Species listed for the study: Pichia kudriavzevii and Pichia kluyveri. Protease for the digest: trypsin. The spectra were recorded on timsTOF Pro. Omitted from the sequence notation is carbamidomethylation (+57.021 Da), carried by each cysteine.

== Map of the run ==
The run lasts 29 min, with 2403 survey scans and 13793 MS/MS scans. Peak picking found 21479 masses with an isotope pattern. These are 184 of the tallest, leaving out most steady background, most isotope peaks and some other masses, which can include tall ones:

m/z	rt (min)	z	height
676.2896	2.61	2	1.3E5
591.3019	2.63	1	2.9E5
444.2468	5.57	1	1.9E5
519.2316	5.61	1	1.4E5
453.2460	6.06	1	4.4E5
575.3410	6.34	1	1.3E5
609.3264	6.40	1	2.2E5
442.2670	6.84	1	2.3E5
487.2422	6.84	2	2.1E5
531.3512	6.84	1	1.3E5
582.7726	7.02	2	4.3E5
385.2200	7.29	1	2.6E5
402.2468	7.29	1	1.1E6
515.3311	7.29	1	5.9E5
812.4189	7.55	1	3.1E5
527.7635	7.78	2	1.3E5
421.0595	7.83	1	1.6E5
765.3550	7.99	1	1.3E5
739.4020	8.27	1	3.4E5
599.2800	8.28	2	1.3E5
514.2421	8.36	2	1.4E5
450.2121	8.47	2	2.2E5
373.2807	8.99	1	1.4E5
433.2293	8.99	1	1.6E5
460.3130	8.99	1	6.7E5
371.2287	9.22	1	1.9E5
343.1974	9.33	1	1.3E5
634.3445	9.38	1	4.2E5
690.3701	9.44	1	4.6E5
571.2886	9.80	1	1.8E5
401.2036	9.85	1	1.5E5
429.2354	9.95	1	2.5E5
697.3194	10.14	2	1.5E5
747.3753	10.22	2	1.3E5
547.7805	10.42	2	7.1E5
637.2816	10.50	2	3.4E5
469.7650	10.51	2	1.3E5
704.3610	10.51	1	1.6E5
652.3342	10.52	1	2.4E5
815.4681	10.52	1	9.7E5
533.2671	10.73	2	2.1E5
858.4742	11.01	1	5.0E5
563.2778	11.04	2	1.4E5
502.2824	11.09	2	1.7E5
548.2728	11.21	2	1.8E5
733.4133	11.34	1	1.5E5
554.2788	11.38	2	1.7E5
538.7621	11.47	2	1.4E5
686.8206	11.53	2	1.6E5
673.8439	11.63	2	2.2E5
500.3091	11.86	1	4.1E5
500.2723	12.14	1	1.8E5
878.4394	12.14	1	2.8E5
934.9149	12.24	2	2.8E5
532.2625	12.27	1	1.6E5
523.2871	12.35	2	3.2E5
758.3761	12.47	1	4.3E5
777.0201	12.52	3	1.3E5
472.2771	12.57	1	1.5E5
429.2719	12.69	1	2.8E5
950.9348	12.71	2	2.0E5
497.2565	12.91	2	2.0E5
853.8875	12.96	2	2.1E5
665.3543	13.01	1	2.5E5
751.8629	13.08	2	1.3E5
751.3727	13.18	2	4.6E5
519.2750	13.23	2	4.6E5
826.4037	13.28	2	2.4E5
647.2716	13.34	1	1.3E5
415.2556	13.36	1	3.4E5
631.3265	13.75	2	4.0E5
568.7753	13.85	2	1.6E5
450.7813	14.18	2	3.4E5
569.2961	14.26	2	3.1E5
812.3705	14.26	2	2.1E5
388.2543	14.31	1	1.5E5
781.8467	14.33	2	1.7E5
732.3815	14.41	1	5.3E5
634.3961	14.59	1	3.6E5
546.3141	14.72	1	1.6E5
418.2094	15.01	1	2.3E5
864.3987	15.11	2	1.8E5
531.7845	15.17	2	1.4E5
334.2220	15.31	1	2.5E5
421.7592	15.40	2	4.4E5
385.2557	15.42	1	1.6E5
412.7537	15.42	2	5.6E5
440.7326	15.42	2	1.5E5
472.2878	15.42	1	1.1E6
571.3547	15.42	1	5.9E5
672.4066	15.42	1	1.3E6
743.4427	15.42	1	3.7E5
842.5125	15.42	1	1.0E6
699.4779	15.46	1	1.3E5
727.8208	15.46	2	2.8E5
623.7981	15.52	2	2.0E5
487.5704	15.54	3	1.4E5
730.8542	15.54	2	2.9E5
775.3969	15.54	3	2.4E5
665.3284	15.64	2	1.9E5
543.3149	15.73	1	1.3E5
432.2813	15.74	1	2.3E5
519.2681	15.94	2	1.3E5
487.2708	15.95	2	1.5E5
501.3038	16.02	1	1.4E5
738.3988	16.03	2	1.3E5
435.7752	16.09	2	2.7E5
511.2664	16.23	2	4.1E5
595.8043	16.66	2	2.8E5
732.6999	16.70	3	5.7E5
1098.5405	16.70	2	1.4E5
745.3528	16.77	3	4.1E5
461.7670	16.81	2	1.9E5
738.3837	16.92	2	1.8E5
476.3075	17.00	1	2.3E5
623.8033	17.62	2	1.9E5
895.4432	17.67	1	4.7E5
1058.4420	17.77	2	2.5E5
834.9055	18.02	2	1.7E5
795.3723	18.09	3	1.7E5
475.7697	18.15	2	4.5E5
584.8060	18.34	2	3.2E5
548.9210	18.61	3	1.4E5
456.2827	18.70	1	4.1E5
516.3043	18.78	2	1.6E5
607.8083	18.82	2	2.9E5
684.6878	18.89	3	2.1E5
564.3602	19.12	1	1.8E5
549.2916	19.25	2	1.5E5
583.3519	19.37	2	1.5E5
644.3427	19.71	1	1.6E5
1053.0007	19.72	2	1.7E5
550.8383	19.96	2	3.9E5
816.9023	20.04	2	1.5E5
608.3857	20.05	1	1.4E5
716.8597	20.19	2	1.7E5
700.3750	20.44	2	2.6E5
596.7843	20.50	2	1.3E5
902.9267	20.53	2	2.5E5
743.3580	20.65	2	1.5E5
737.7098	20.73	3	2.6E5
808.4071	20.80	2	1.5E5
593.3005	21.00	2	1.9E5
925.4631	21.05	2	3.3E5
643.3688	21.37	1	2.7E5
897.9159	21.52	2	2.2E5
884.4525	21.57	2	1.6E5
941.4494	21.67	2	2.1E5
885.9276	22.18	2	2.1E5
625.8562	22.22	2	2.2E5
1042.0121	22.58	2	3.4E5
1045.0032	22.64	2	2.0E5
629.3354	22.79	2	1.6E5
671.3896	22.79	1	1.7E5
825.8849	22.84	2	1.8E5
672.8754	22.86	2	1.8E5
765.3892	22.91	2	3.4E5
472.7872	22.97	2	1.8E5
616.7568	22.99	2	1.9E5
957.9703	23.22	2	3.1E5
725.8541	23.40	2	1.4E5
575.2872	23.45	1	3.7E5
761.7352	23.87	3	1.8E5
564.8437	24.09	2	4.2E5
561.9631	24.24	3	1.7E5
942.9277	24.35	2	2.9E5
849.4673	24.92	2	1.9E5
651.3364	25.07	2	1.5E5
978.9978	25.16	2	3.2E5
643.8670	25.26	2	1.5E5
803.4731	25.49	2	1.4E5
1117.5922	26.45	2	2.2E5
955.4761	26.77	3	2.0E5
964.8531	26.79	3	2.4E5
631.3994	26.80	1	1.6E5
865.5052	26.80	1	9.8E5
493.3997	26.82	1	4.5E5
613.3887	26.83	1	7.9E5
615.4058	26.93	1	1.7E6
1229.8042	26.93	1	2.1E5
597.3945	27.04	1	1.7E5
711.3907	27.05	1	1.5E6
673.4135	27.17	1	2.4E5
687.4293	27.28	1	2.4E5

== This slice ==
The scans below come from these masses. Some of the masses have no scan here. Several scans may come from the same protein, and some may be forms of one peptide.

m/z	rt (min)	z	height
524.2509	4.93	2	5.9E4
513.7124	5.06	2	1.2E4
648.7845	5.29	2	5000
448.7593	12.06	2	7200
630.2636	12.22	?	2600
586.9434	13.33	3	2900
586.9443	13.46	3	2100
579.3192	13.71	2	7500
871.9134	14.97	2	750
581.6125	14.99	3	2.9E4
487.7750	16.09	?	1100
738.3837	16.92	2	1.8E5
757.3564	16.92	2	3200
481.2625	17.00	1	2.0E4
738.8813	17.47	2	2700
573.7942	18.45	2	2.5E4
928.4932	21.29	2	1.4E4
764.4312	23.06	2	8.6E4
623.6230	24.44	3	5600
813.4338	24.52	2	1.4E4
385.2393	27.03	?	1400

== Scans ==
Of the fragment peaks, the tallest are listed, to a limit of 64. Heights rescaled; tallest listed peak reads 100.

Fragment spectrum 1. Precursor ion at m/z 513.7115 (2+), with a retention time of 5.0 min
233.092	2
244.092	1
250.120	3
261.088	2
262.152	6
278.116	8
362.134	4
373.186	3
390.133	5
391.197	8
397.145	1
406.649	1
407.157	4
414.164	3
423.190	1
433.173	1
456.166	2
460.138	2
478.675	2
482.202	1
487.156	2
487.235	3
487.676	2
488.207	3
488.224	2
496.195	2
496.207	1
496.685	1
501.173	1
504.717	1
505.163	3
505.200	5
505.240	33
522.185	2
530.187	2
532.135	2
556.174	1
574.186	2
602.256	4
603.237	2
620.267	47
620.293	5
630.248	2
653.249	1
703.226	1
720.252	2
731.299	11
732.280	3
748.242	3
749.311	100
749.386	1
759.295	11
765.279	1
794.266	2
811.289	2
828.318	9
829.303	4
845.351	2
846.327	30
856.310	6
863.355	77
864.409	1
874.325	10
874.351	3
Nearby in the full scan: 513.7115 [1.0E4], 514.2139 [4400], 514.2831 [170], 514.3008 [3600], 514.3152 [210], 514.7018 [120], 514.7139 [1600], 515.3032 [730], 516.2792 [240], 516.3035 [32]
Proposed peptides:
  YNEDNESR - 0.99
Protein: 1,3-beta-glucanosyltransferase (BOH78_1216, A0A1V2LSH9)
Ions assigned:
749.311 y6
863.355 y7
620.267 y5
505.240 y4
846.327 y7-NH3
731.299 y6-H2O
278.116 b2
391.197 y3
262.152 y2
390.133 b3-NH3
505.200 p-NH3^2
602.256 y5-H2O
407.157 b3
732.280 y6-NH3
505.163 b4-NH3
373.186 y3-H2O
487.235 y4-H2O
748.242 b6-NH3
250.120 a2
522.185 b4
261.088 b2-NH3
845.351 y7-H2O
603.237 y5-NH3
765.279 b6
244.092 internal NE

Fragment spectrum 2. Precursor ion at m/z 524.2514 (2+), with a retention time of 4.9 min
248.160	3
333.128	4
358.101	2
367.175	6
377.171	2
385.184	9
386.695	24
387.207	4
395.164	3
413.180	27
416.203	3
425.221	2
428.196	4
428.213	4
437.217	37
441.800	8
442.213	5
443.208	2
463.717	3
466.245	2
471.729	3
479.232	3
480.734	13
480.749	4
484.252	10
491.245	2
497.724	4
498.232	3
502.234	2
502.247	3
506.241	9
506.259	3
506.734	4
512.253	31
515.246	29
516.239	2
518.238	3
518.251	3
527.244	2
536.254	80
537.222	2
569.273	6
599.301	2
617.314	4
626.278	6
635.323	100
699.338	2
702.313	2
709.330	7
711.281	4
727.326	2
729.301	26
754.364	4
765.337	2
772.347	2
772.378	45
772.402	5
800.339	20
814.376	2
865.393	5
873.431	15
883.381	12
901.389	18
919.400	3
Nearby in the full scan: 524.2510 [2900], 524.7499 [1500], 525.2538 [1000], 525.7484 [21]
Proposed peptides:
  SSTHVGCATK - 0.99
Protein: SCP domain-containing protein (CAS74_000276, A0A1Z8JTX7)
Ions assigned:
635.323 y6
536.254 y5
772.378 y7
437.217 y8^2
512.253 b5
515.246 p-H2O^2
413.180 b4
729.301 b7
386.695 y7^2
800.339 b8
901.389 b9
873.431 y8
480.734 y9^2
883.381 b9-H2O
484.252 a5
385.184 a4
569.273 b6
428.213 y8-H2O^2
754.364 y7-H2O
333.128 internal CAT
617.314 y6-H2O
518.238 y5-H2O
471.729 y9-H2O^2
395.164 b4-H2O
479.232 y4
248.160 y2
772.347 a8

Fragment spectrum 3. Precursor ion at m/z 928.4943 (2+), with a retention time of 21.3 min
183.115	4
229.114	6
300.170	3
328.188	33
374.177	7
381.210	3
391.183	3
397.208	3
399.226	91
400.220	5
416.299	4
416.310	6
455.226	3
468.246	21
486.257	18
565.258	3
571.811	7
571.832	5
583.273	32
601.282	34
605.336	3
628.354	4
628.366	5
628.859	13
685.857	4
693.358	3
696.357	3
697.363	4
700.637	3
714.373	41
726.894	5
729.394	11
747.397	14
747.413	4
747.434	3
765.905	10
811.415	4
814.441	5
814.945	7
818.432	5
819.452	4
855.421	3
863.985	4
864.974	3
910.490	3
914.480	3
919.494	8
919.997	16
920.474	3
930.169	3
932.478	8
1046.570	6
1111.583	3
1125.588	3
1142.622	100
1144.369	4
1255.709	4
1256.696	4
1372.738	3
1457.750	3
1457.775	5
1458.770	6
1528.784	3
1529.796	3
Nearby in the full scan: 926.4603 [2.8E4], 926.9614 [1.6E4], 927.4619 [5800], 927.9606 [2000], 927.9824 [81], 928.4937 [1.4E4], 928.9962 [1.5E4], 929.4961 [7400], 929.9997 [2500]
Proposed peptides:
  [Acetyl]-SVVASDIPLNASEDKIR - 0.99
Protein: RRM domain-containing protein (JL09_g1425, A0A099P5U9)
Ions assigned:
1142.622 y10
399.226 b4
714.373 b7
601.282 b6
328.188 b3
583.273 b6-H2O
468.246 b5-H2O
486.257 b5
919.997 p-H2O^2 isotope
747.397 y6
729.394 y13^2
932.478 y8
919.494 p-H2O^2
571.811 y10^2
814.945 y15^2 isotope
229.114 b2
814.441 y15^2
818.432 y7
685.857 y12^2
811.415 b8
1255.709 y11
628.354 y11^2
416.299 y3
863.985 y16^2
914.480 y8-H2O
381.210 b4-H2O
696.357 b7-H2O
1529.796 y14 isotope
1125.588 y10-NH3
1457.750 y13
1528.784 y14

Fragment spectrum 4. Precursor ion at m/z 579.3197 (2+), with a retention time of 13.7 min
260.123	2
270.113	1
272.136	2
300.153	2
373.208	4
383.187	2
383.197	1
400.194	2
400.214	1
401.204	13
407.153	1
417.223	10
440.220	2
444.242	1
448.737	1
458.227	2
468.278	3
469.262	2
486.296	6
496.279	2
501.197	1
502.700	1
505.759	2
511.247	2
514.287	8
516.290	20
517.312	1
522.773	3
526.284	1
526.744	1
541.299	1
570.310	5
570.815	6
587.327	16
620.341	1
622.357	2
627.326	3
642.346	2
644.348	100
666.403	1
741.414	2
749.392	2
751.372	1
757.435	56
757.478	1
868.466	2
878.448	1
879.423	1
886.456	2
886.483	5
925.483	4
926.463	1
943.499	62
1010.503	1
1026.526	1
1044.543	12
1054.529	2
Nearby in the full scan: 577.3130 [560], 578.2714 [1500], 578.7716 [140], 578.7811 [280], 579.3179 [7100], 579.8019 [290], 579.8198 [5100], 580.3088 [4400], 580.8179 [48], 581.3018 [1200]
Proposed peptides: no confident match

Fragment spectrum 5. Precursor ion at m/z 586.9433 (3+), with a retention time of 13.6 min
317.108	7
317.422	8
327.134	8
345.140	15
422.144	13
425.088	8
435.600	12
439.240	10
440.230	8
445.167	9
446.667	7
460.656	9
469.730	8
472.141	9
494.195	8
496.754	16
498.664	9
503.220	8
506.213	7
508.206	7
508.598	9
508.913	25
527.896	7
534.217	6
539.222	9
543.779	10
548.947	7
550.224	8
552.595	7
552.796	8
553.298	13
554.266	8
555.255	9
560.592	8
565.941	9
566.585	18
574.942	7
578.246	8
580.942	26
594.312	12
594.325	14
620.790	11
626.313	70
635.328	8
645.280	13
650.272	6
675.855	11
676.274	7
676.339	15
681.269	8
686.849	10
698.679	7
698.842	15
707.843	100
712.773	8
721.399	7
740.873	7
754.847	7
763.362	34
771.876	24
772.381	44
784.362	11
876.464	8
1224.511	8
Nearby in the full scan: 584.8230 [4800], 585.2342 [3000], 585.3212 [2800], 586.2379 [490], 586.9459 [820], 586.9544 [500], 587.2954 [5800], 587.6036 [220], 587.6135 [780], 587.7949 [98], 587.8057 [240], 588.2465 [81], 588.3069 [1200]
Proposed peptides:
  DTQYM[Oxidation]IDHGVEVAHK - 0.90
Protein: 1,3-beta-glucanosyltransferase (BOH78_1216, A0A1V2LSH9)
Ions assigned:
707.843 y12^2
626.313 y11^2
772.381 y13^2 isotope
763.362 y13-NH3^2
580.942 p-H2O^3
771.876 y13^2
345.140 b3
698.842 y12-H2O^2
594.312 y11-CH4SO^2
539.222 b9^2
876.464 y8
552.796 y10^2
327.134 b3-H2O
721.399 y7-H2O
508.206 b4

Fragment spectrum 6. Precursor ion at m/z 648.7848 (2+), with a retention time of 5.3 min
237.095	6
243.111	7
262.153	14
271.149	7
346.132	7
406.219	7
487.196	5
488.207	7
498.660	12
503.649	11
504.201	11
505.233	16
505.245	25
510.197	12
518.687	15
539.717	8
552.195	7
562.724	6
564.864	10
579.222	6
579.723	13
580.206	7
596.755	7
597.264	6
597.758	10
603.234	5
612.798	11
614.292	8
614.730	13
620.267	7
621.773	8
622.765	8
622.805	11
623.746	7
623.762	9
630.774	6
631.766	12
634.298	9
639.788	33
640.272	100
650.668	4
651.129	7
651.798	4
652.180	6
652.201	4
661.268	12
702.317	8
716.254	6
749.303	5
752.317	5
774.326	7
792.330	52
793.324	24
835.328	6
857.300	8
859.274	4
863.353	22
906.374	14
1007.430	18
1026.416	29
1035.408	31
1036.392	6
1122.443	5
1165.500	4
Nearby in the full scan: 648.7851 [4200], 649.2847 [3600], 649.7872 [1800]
Against scan 1, the neutral mass is about 270.15 Da heavier. Shared peaks include scan 1's y2, y4, y5, y6 and y7. Shifted by that mass: scan 1's b4 to 792.330 (b6 here), b6 to 1035.408 (b8 here).
Proposed peptides:
  NRYNEDNESR - 0.99
Protein: 1,3-beta-glucanosyltransferase (BOH78_1216, A0A1V2LSH9)
Ions assigned:
640.272 p-NH3^2
792.330 b6
639.788 p-H2O^2
1035.408 b8
1026.416 y8
863.353 y7
505.233 y4
906.374 b7
262.153 y2
488.207 y4-NH3
406.219 a3
620.267 y5
271.149 b2
774.326 b6-H2O
1122.443 b9
749.303 y6
603.234 y5-NH3
1165.500 y9-NH3

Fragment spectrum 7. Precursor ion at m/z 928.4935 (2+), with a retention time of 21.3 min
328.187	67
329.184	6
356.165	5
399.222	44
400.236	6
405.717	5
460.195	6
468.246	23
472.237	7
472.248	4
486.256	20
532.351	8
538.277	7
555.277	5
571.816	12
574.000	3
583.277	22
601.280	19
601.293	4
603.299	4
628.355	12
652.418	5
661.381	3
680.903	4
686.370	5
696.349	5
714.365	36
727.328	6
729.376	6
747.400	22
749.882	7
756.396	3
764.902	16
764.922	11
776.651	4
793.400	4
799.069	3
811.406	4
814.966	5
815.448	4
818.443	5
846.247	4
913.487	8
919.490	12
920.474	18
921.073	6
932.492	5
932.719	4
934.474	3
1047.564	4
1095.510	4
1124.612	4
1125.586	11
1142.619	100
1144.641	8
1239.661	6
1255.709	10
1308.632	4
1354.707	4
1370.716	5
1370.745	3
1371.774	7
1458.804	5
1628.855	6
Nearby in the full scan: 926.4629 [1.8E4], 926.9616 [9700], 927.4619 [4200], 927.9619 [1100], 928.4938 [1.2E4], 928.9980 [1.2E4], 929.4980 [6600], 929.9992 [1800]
Same precursor as scan 3 and at about the same time. Recurring here: that scan's y6, y7, y8, y10, y10^2, y11, y11^2 and y13^2.
Proposed peptides:
  [Acetyl]-SVVASDIPLNASEDKIR - 0.99
Protein: RRM domain-containing protein (JL09_g1425, A0A099P5U9)
Ions assigned:
1142.619 y10
328.187 b3
399.222 b4
714.365 b7
468.246 b5-H2O
583.277 b6-H2O
747.400 y6
486.256 b5
601.280 b6
764.902 y14^2
571.816 y10^2
919.490 p-H2O^2
628.355 y11^2
1125.586 y10-NH3
1255.709 y11
729.376 y13^2
686.370 a7
696.349 b7-H2O
1370.716 y12
818.443 y7
932.492 y8
793.400 b8-H2O
1308.632 b13-NH3
811.406 b8
1124.612 y10-H2O
756.396 y14-NH3^2

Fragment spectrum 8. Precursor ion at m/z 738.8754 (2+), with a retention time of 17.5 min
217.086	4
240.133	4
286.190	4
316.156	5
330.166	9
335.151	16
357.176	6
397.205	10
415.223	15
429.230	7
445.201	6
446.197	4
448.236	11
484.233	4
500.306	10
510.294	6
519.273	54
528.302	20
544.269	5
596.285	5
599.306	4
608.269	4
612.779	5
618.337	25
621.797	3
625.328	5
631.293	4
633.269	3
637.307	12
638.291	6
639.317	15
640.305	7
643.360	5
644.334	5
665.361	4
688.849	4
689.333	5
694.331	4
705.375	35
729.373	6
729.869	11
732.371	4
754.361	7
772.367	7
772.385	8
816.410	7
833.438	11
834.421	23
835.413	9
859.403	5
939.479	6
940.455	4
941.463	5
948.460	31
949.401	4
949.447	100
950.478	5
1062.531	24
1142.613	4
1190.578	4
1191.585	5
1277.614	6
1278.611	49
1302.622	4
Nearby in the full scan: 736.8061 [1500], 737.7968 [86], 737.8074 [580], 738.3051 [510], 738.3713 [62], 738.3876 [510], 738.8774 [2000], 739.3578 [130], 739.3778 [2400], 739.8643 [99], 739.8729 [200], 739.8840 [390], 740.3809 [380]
Proposed peptides:
  VVSEIDQ[Deamidated]SVAICR - 0.99
Protein: Glucosidase (DAPK24_055130, A0AAV5RC91)
Ions assigned:
949.447 y8
519.273 y4
1278.611 y11
705.375 y6
618.337 y5
1062.531 y9
834.421 y7
528.302 b5
335.151 y2
415.223 b4
729.869 p-H2O^2
448.236 y3
397.205 b4-H2O
330.166 internal SEI
816.410 y7-H2O
754.361 b7-H2O
772.367 b7
510.294 b5-H2O
859.403 b8
625.328 b6-H2O
1191.585 y10
941.463 b9-NH3
596.285 y10^2
689.333 y12^2
940.455 b9-H2O
631.293 y11-NH3^2
1302.622 b12
1142.613 b11

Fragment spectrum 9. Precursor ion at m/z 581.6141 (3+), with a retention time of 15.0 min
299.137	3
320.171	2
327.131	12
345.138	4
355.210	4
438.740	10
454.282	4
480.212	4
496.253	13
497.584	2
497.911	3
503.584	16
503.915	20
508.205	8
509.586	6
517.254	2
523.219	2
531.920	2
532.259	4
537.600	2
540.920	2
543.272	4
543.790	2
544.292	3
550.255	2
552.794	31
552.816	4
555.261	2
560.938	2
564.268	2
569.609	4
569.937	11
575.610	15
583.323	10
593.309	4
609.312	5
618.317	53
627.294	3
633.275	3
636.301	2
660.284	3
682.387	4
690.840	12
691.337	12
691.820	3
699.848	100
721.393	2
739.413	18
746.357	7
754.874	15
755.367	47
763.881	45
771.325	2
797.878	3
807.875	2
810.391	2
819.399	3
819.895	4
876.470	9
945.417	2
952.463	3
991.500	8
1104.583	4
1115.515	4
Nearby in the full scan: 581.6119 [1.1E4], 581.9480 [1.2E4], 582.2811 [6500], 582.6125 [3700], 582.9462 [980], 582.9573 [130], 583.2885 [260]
Against scan 5, the neutral mass is about 15.99 Da lighter. The peaks in common include scan 5's b3, b4, y8 and y10^2. Moved by the same mass, divided by the ion's charge: that scan's y11^2 to 618.317, y12^2 to 699.848, y13^2 to 763.881.
Proposed peptides:
  DTQYMIDHGVEVAHK - 0.99
Protein: 1,3-beta-glucanosyltransferase (BOH78_1216, A0A1V2LSH9)
Ions assigned:
699.848 y12^2
618.317 y11^2
755.367 y13-NH3^2
763.881 y13^2
552.794 y10^2
739.413 y7
575.610 p-H2O^3
754.874 y13-H2O^2
496.253 y9^2
327.131 b3-H2O
691.337 y12-NH3^2
690.840 y12-H2O^2
438.740 y8^2
583.323 y5
876.470 y8
508.205 b4
991.500 y9
509.586 y13^3
609.312 y11-H2O^2
355.210 y3
1104.583 y10
543.272 y14^3
345.138 b3
682.387 y6
480.212 a4
454.282 y4
543.790 y10-H2O^2

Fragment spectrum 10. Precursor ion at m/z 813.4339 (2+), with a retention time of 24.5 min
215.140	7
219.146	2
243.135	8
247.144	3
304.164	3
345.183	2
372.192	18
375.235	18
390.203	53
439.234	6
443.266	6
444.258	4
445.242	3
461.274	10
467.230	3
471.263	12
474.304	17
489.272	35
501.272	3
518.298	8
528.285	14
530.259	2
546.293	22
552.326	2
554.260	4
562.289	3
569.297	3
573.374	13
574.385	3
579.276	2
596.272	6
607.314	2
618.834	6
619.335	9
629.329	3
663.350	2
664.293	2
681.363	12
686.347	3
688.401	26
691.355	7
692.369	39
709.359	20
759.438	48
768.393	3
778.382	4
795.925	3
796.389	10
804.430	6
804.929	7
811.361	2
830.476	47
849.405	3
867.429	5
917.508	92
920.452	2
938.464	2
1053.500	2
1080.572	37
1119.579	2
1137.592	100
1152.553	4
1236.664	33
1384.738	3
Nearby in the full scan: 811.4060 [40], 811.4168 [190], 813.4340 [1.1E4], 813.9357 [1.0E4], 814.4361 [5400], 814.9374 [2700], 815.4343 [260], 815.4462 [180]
Proposed peptides:
  EIFVGYSAADVVSLR - 0.99
Protein: 1,3-beta-glucanosyltransferase (BOH78_1216, A0A1V2LSH9)
Ions assigned:
1137.592 y11
917.508 y9
390.203 b3
759.438 y7
830.476 y8
692.369 y13^2
1080.572 y10
489.272 b4
1236.664 y12
688.401 y6
546.293 b5
709.359 b6
375.235 y3
372.192 b3-H2O
474.304 y4
528.285 b5-H2O
573.374 y5
471.263 b4-H2O
681.363 a6
796.389 b7
461.274 a4
518.298 a5
243.135 b2
804.929 p-H2O^2 isotope
215.140 a2
804.430 p-H2O^2
618.834 y12^2
867.429 b8
778.382 b7-H2O
1152.553 b11
467.230 internal FVGY
304.164 internal FVG
569.297 y11^2
247.144 internal FV
768.393 a7
1053.500 b10
920.452 b9-H2O
938.464 b9
1119.579 y11-H2O

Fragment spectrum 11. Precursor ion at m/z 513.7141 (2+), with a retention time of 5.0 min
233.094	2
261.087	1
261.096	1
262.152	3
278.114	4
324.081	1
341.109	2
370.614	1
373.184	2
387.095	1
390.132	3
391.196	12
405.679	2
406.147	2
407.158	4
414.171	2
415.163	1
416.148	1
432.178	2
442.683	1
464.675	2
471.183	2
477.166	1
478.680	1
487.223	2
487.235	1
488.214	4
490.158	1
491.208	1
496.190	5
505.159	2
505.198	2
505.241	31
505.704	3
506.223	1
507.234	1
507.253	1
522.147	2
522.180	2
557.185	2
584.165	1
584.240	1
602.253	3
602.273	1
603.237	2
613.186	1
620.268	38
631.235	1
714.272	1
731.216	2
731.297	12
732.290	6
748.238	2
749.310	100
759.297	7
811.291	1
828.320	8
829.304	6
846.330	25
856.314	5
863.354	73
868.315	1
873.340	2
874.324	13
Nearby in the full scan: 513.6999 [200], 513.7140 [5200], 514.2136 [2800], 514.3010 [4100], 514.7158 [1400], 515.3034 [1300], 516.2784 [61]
The same precursor as scan 1 and at about the same time. The peaks in common include that scan's b3, b4, y2, y3, y4, y5, y6 and y7.
Proposed peptides:
  YNEDNESR - 0.99
Protein: 1,3-beta-glucanosyltransferase (BOH78_1216, A0A1V2LSH9)
Ions assigned:
749.310 y6
863.354 y7
620.268 y5
505.241 y4
846.330 y7-NH3
731.297 y6-H2O
391.196 y3
732.290 y6-NH3
488.214 y4-NH3
278.114 b2
407.158 b3
390.132 b3-NH3
262.152 y2
602.253 y5-H2O
505.159 b4-NH3
748.238 b6-NH3
505.198 p-NH3^2
522.180 b4
487.223 y4-H2O
373.184 y3-H2O
603.237 y5-NH3
432.178 y7^2
261.087 b2-NH3

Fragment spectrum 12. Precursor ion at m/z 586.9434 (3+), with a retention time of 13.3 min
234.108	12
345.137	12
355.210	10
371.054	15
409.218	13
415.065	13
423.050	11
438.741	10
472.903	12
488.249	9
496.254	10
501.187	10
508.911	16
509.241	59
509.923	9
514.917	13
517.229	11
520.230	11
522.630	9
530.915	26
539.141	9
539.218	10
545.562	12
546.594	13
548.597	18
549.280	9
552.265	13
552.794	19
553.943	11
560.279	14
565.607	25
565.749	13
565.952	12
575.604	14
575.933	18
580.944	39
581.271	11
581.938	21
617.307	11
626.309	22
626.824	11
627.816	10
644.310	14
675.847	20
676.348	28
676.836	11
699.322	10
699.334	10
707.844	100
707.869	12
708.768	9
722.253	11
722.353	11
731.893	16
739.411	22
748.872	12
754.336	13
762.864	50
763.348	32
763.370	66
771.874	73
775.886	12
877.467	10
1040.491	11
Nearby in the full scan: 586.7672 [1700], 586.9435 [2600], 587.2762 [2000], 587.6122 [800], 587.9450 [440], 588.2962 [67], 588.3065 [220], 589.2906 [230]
The same precursor as scan 5 and at about the same time. Shared peaks include scan 5's b3, b9^2, y10^2, y11^2, y12^2 and y13^2.
Proposed peptides:
  DTQYM[Oxidation]IDHGVEVAHK - 0.99
Protein: 1,3-beta-glucanosyltransferase (BOH78_1216, A0A1V2LSH9)
Ions assigned:
707.844 y12^2
771.874 y13^2
763.370 y13-H2O^2 isotope
762.864 y13-H2O^2
580.944 p-H2O^3
763.348 y13-NH3^2
676.348 y12-CH4SO^2 isotope
565.607 p-CH4SO^3
739.411 y7
626.309 y11^2
675.847 y12-CH4SO^2
552.794 y10^2
548.597 y14^3
514.917 y13^3
345.137 b3
581.271 p-NH3^3
617.307 y11-H2O^2
438.741 y8^2
355.210 y3
496.254 y9^2
699.334 y12-NH3^2
539.218 b9^2

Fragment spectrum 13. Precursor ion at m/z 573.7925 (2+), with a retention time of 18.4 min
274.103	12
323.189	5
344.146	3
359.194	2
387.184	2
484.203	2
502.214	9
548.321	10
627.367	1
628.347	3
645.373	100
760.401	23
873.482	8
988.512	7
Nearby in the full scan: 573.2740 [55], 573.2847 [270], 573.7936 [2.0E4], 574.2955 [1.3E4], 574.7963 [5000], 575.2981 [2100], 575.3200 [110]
Proposed peptides:
  SADLDPPYLR - 0.99
Protein: 1,3-beta-glucanosyltransferase (BOH78_1216, A0A1V2LSH9)
Ions assigned:
645.373 y5
760.401 y6
274.103 b3
548.321 y4
502.214 b5
873.482 y7
988.512 y8
323.189 y5^2
344.146 internal DLD
628.347 y5-NH3
484.203 b5-H2O
387.184 b4
359.194 a4

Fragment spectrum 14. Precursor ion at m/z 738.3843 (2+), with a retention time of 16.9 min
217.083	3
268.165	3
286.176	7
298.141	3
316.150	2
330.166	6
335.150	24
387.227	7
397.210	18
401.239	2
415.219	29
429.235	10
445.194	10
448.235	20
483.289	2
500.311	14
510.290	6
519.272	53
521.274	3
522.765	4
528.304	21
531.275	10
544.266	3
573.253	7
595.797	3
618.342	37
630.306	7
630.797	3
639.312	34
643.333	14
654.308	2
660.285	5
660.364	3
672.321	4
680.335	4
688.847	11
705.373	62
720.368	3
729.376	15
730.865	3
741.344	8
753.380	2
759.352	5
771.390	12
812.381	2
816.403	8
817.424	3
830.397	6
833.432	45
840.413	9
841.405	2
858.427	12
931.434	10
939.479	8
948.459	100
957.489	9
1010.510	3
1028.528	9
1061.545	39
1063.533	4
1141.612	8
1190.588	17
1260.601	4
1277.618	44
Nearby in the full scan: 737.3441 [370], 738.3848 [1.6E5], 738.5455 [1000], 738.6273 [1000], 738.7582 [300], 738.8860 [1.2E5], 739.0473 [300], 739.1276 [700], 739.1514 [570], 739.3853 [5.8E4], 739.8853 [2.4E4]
Compared with scan 8, this peptide measures about 0.98 Da lighter. The peaks in common include that scan's b4, b5, y2, y3, y4, y5 and y6. Shifted by that mass: that scan's b7 to 771.390, b8 to 858.427, b11 to 1141.612, y7 to 833.432, y8 to 948.459.
Proposed peptides:
  VVSEIDQSVAICR - 0.99
Protein: Glucosidase (DAPK24_055130, A0AAV5RC91)
Ions assigned:
948.459 y8
705.373 y6
519.272 y4
833.432 y7
1277.618 y11
1061.545 y9
618.342 y5
639.312 y11^2
415.219 b4
335.150 y2
528.304 b5
448.235 y3
397.210 b4-H2O
1190.588 y10
729.376 p-H2O^2
643.333 b6
500.311 a5
771.390 b7
858.427 b8
688.847 y12^2
445.194 internal SEID
931.434 y8-NH3
429.235 internal VSEI
531.275 y9^2
957.489 b9
1028.528 b10
840.413 b8-H2O
939.479 b9-H2O
816.403 y7-NH3
1141.612 b11
387.227 a4
286.176 b3
630.306 y11-H2O^2
510.290 b5-H2O
330.166 internal SEI
522.765 y9-NH3^2
680.335 y12-NH3^2
1260.601 y11-NH3
630.797 y11-NH3^2
595.797 y10^2
217.083 internal SE
298.141 internal VSE-H2O
268.165 b3-H2O
1010.510 b10-H2O
316.150 internal VSE
753.380 b7-H2O

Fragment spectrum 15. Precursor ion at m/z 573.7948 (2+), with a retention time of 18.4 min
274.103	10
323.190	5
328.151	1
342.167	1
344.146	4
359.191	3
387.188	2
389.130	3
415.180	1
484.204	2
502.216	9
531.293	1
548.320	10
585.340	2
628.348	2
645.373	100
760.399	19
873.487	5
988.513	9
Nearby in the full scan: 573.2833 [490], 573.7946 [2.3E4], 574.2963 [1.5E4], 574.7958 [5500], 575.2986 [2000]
Same precursor as scan 13 and at about the same time. Recurring here: that scan's b4, b5, y4, y5, y5^2, y6, y7 and y8.
Proposed peptides:
  SADLDPPYLR - 0.99
Protein: 1,3-beta-glucanosyltransferase (BOH78_1216, A0A1V2LSH9)
Ions assigned:
645.373 y5
760.399 y6
274.103 b3
548.320 y4
988.513 y8
502.216 b5
323.190 y5^2
873.487 y7
344.146 internal DLD
359.191 a4
628.348 y5-NH3
484.204 b5-H2O
387.188 b4
415.180 internal ADLD
531.293 y4-NH3

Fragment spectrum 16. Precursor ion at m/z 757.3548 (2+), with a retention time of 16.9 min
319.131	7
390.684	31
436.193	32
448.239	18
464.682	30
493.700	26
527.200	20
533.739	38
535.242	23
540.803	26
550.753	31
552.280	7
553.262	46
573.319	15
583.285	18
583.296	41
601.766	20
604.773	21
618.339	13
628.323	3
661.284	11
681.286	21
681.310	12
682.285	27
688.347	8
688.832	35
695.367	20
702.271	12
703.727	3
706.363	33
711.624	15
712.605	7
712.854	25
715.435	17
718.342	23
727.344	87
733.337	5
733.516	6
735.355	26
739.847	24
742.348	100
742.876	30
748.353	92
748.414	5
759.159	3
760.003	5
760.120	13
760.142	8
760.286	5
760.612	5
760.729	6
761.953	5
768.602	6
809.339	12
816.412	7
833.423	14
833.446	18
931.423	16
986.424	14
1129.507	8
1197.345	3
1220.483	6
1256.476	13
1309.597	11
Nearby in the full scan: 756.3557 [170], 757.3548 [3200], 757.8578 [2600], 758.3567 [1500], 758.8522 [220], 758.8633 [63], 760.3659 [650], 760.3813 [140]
Proposed peptides:
  VVSEIDQSVAICR with a potassium ion in place of a proton (+37.956 Da) (unlocalised) - 0.30
  another sequence or form - 0.70
Protein: Glucosidase (DAPK24_055130, A0AAV5RC91), if the peptide is right
Ions assigned:
748.353 p-H2O^2
493.700 y8^2
681.286 b6
448.239 y3
833.423 y7
986.424 y8
618.339 y5
809.339 b7
688.347 y6-NH3
816.412 y7-NH3

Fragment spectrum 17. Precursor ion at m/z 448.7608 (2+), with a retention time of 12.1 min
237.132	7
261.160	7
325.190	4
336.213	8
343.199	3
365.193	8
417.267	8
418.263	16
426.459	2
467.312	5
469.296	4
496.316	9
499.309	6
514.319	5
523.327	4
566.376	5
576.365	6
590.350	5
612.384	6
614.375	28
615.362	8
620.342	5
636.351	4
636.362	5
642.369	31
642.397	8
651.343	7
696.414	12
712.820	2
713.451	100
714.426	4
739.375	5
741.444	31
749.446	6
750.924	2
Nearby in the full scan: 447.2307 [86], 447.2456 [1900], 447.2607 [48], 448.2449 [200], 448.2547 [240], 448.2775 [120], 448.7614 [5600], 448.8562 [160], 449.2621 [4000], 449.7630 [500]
Proposed peptides:
  FLRPQVH - 0.99
Protein: 1,3-beta-glucanosyltransferase (BOH78_1216, A0A1V2LSH9)
Ions assigned:
713.451 a6
642.369 b5
741.444 b6
417.267 b3
365.193 y3-H2O
261.160 b2
749.446 y6
514.319 b4
636.362 y5
325.190 internal PQV

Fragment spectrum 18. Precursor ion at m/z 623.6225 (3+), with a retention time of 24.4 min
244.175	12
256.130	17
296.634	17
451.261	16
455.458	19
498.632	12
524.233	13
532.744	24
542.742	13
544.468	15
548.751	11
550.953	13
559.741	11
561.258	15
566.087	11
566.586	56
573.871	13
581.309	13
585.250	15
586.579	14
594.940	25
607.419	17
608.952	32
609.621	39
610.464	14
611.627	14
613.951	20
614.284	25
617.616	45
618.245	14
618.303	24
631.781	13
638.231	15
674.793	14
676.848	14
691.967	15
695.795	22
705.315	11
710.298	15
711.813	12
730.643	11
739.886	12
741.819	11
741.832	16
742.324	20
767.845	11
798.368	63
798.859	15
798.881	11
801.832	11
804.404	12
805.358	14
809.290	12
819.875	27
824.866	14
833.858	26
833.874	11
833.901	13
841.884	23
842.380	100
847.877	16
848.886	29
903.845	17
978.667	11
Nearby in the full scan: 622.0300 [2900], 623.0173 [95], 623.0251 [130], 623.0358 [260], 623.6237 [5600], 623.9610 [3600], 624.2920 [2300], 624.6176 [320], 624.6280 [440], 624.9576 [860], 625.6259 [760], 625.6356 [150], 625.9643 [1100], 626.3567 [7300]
Proposed peptides: no confident match

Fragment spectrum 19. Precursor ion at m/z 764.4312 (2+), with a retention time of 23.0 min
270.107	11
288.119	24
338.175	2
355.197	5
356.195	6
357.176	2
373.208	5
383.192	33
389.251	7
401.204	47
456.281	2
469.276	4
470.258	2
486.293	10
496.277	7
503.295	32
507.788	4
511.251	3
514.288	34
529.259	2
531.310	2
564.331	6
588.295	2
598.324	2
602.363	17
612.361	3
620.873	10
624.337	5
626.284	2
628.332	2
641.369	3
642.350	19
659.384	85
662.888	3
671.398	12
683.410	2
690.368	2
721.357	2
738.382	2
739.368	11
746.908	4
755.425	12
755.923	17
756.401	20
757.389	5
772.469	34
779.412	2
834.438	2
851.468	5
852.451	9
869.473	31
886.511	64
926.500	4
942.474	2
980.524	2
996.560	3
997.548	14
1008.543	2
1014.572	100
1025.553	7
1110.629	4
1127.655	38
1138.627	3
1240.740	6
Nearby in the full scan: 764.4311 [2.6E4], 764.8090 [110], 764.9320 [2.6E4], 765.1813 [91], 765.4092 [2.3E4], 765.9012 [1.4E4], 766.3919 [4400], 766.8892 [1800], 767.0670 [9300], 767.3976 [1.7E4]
Proposed peptides:
  DATLIQNLGVNTIR - 0.99
Protein: 1,3-beta-glucanosyltransferase (BOH78_1216, A0A1V2LSH9)
Ions assigned:
1014.572 y9
659.384 y6
886.511 y8
401.204 b4
1127.655 y10
514.288 b5
772.469 y7
383.192 b4-H2O
503.295 y4
869.473 b8
288.119 b3
642.350 b6
755.923 p-NH3^2
602.363 y5
997.548 y9-NH3
755.425 p-H2O^2
671.398 y12^2
270.107 b3-H2O
739.368 b7-NH3
620.873 y11^2
486.293 a5
852.451 b8-NH3
496.277 b5-H2O
389.251 y3
564.331 y10^2
356.195 internal IQN
1240.740 y11
851.468 b8-H2O
624.337 b6-H2O
373.208 a4
507.788 y9^2
1110.629 y10-NH3
926.500 b9
469.276 internal LIQN
612.361 y11-NH3^2
662.888 y12-NH3^2
996.560 y9-H2O
641.369 y6-H2O
738.382 b7-H2O
456.281 internal TLIQ
1008.543 b10-NH3

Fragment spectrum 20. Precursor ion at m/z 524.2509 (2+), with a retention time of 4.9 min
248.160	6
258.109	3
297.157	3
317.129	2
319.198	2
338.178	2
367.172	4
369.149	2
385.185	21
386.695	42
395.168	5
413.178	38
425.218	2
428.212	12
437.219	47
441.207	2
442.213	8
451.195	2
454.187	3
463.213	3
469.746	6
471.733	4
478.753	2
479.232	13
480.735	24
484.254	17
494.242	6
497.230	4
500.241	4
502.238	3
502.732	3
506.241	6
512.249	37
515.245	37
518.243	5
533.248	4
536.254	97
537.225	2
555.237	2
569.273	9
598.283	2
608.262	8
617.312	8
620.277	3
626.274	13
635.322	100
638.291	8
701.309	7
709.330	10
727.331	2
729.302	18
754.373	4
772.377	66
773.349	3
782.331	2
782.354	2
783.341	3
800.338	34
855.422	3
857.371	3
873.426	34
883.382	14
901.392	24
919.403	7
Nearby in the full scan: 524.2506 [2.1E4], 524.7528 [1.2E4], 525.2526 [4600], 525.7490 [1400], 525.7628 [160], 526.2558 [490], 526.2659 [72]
The same precursor as scan 2 and at about the same time. Recurring here: scan 2's y4, y5, y6, y7, y7^2, y8, y8^2 and y9^2.
Proposed peptides:
  SSTHVGCATK - 0.99
Protein: SCP domain-containing protein (CAS74_000276, A0A1Z8JTX7)
Ions assigned:
635.322 y6
536.254 y5
772.377 y7
437.219 y8^2
386.695 y7^2
413.178 b4
512.249 b5
515.245 p-H2O^2
873.426 y8
800.338 b8
480.735 y9^2
901.392 b9
385.185 a4
729.302 b7
484.254 a5
883.382 b9-H2O
479.232 y4
428.212 y8-H2O^2
569.273 b6
617.312 y6-H2O
701.309 a7
248.160 y2
494.242 b5-H2O
395.168 b4-H2O
518.243 y5-H2O
471.733 y9-H2O^2
754.373 y7-H2O
258.109 b3-H2O
454.187 internal HVGC
855.422 y8-H2O
319.198 y3
451.195 b9^2
425.218 internal STHV
782.331 b8-H2O
317.129 internal VGC

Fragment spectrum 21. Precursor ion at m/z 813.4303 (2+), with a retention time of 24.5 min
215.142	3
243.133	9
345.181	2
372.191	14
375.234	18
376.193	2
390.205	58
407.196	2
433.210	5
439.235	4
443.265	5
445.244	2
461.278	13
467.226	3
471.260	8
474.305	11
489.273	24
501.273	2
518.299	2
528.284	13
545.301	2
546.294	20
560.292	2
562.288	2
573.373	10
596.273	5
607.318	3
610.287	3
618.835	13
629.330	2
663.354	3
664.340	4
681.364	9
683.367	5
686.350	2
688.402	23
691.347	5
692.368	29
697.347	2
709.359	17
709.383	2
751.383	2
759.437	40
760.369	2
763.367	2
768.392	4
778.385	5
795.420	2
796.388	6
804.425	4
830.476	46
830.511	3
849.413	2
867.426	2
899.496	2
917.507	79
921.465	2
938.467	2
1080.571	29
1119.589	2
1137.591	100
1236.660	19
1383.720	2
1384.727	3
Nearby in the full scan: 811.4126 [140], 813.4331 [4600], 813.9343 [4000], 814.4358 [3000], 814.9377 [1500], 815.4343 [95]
Same precursor as scan 10 and at about the same time. The peaks in common include that scan's y7, y8, y9, y10, y11, y12, y12^2 and y13^2.
Proposed peptides:
  EIFVGYSAADVVSLR - 0.99
Protein: 1,3-beta-glucanosyltransferase (BOH78_1216, A0A1V2LSH9)
Ions assigned:
1137.591 y11
917.507 y9
390.205 b3
830.476 y8
759.437 y7
1080.571 y10
692.368 y13^2
489.273 b4
688.402 y6
546.294 b5
1236.660 y12
375.234 y3
709.359 b6
372.191 b3-H2O
461.278 a4
528.284 b5-H2O
618.835 y12^2
474.305 y4
573.373 y5
681.364 a6
243.133 b2
471.260 b4-H2O
796.388 b7
778.385 b7-H2O
691.347 b6-H2O
683.367 y13-H2O^2
768.392 a7
804.425 p-H2O^2
1384.727 y13 isotope
215.142 a2
518.299 a5
849.413 b8-H2O
899.496 y9-H2O
938.467 b9
560.292 y11-H2O^2
1383.720 y13
867.426 b8
407.196 internal VGYS
1119.589 y11-H2O

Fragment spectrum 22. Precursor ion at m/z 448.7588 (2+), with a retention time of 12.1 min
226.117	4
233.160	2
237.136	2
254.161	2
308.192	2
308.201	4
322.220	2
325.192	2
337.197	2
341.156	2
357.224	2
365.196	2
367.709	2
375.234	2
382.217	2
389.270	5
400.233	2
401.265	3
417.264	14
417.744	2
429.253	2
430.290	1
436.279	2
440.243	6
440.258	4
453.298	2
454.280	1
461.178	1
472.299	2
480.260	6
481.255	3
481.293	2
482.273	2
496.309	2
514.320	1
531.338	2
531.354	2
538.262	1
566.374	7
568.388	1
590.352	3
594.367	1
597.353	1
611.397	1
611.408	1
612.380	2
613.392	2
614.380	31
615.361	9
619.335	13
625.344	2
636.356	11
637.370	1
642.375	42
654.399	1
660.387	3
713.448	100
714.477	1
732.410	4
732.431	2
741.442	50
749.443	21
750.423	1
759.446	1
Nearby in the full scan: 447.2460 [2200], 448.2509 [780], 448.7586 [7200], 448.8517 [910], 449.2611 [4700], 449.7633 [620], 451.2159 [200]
The same precursor as scan 17 and at about the same time. The peaks in common include scan 17's b3, b4, b5, b6, y5 and y6.
Proposed peptides:
  FLRPQVH - 0.99
Protein: 1,3-beta-glucanosyltransferase (BOH78_1216, A0A1V2LSH9)
Ions assigned:
713.448 a6
741.442 b6
642.375 b5
614.380 a5
749.443 y6
417.264 b3
619.335 y5-NH3
636.356 y5
440.243 p-NH3^2
480.260 y4
389.270 a3
732.410 y6-NH3
226.117 internal PQ
496.309 b4-H2O
481.293 internal RPQV
400.233 b3-NH3
254.161 internal RP
233.160 a2
365.196 y3-H2O
237.136 y2-H2O
625.344 b5-NH3
514.320 b4

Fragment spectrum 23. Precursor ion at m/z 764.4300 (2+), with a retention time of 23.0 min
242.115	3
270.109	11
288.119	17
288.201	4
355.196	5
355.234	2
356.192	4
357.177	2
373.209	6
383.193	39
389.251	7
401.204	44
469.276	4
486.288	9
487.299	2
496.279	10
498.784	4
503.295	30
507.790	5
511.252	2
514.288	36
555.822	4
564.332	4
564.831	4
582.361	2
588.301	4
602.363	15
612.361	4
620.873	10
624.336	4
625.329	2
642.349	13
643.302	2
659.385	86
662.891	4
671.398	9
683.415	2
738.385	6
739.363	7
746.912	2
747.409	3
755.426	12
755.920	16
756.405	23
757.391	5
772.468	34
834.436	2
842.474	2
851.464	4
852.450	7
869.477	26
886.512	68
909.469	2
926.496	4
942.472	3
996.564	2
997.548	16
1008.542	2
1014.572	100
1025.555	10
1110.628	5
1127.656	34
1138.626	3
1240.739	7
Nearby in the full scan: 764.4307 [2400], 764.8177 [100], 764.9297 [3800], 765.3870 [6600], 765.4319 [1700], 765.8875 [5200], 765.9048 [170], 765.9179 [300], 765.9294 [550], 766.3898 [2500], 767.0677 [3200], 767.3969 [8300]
Same precursor as scan 19 and at about the same time. The peaks in common include scan 19's y8, y9, y9^2, y10, y10^2, y11, y11^2 and y12^2.
Proposed peptides:
  DATLIQNLGVNTIR - 0.99
Protein: 1,3-beta-glucanosyltransferase (BOH78_1216, A0A1V2LSH9)
Ions assigned:
1014.572 y9
659.385 y6
886.512 y8
401.204 b4
383.193 b4-H2O
514.288 b5
1127.656 y10
772.468 y7
503.295 y4
869.477 b8
288.119 b3
755.920 p-NH3^2
997.548 y9-NH3
602.363 y5
642.349 b6
755.426 p-H2O^2
270.109 b3-H2O
1025.555 b10
496.279 b5-H2O
620.873 y11^2
671.398 y12^2
1240.739 y11
389.251 y3
739.363 b7-NH3
852.450 b8-NH3
373.209 a4
738.385 b7-H2O
1110.628 y10-NH3
507.790 y9^2
624.336 b6-H2O
469.276 internal LIQN
564.831 y10^2 isotope
926.496 b9
612.361 y11-NH3^2
564.332 y10^2
555.822 y10-NH3^2
498.784 y9-H2O^2
356.192 internal IQN
851.464 b8-H2O
662.891 y12-NH3^2
288.201 y2
909.469 b9-NH3
1008.542 b10-NH3
996.564 y9-H2O
355.234 internal LIQ

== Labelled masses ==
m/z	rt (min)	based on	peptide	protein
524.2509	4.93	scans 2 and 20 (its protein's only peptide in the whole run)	SSTHVGCATK	SCP domain-containing protein (A0A1Z8JTX7) (rests on one peptide)
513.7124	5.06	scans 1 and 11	YNEDNESR	1,3-beta-glucanosyltransferase (A0A1V2LSH9)
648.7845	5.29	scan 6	NRYNEDNESR	1,3-beta-glucanosyltransferase (A0A1V2LSH9)
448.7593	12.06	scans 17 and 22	FLRPQVH	1,3-beta-glucanosyltransferase (A0A1V2LSH9)
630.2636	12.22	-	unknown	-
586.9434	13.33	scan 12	DTQYM[Oxidation]IDHGVEVAHK	1,3-beta-glucanosyltransferase (A0A1V2LSH9)
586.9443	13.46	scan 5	DTQYM[Oxidation]IDHGVEVAHK	1,3-beta-glucanosyltransferase (A0A1V2LSH9)
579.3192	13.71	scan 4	unknown	-
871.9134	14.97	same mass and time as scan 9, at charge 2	DTQYMIDHGVEVAHK	1,3-beta-glucanosyltransferase (A0A1V2LSH9)
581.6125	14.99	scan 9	DTQYMIDHGVEVAHK	1,3-beta-glucanosyltransferase (A0A1V2LSH9)
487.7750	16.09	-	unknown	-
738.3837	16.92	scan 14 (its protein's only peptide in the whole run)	VVSEIDQSVAICR	Glucosidase (A0AAV5RC91) (rests on one peptide)
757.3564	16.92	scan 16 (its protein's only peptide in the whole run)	VVSEIDQSVAICR with a potassium ion in place of a proton (+37.956 Da); the site is not settled (only a guess)	Glucosidase (A0AAV5RC91), if the peptide is right (rests on one peptide)
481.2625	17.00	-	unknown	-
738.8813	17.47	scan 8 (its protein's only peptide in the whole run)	VVSEIDQ[Deamidated]SVAICR	Glucosidase (A0AAV5RC91) (rests on one peptide)
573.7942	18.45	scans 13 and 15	SADLDPPYLR	1,3-beta-glucanosyltransferase (A0A1V2LSH9)
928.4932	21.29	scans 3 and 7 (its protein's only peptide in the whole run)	[Acetyl]-SVVASDIPLNASEDKIR	RRM domain-containing protein (A0A099P5U9) (rests on one peptide)
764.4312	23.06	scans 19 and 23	DATLIQNLGVNTIR	1,3-beta-glucanosyltransferase (A0A1V2LSH9)
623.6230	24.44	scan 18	unknown	-
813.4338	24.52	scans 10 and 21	EIFVGYSAADVVSLR	1,3-beta-glucanosyltransferase (A0A1V2LSH9)
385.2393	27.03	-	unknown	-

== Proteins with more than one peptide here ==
- Scans 1, 5, 6, 9, 10, 11, 12, 13, 15, 17, 19, 21, 22 and 23: 7 peptides of 1,3-beta-glucanosyltransferase (BOH78_1216, A0A1V2LSH9). These scans cover residues 31-37, 77-90, 172-181, 193-217 and 387-401 of its 599 residues.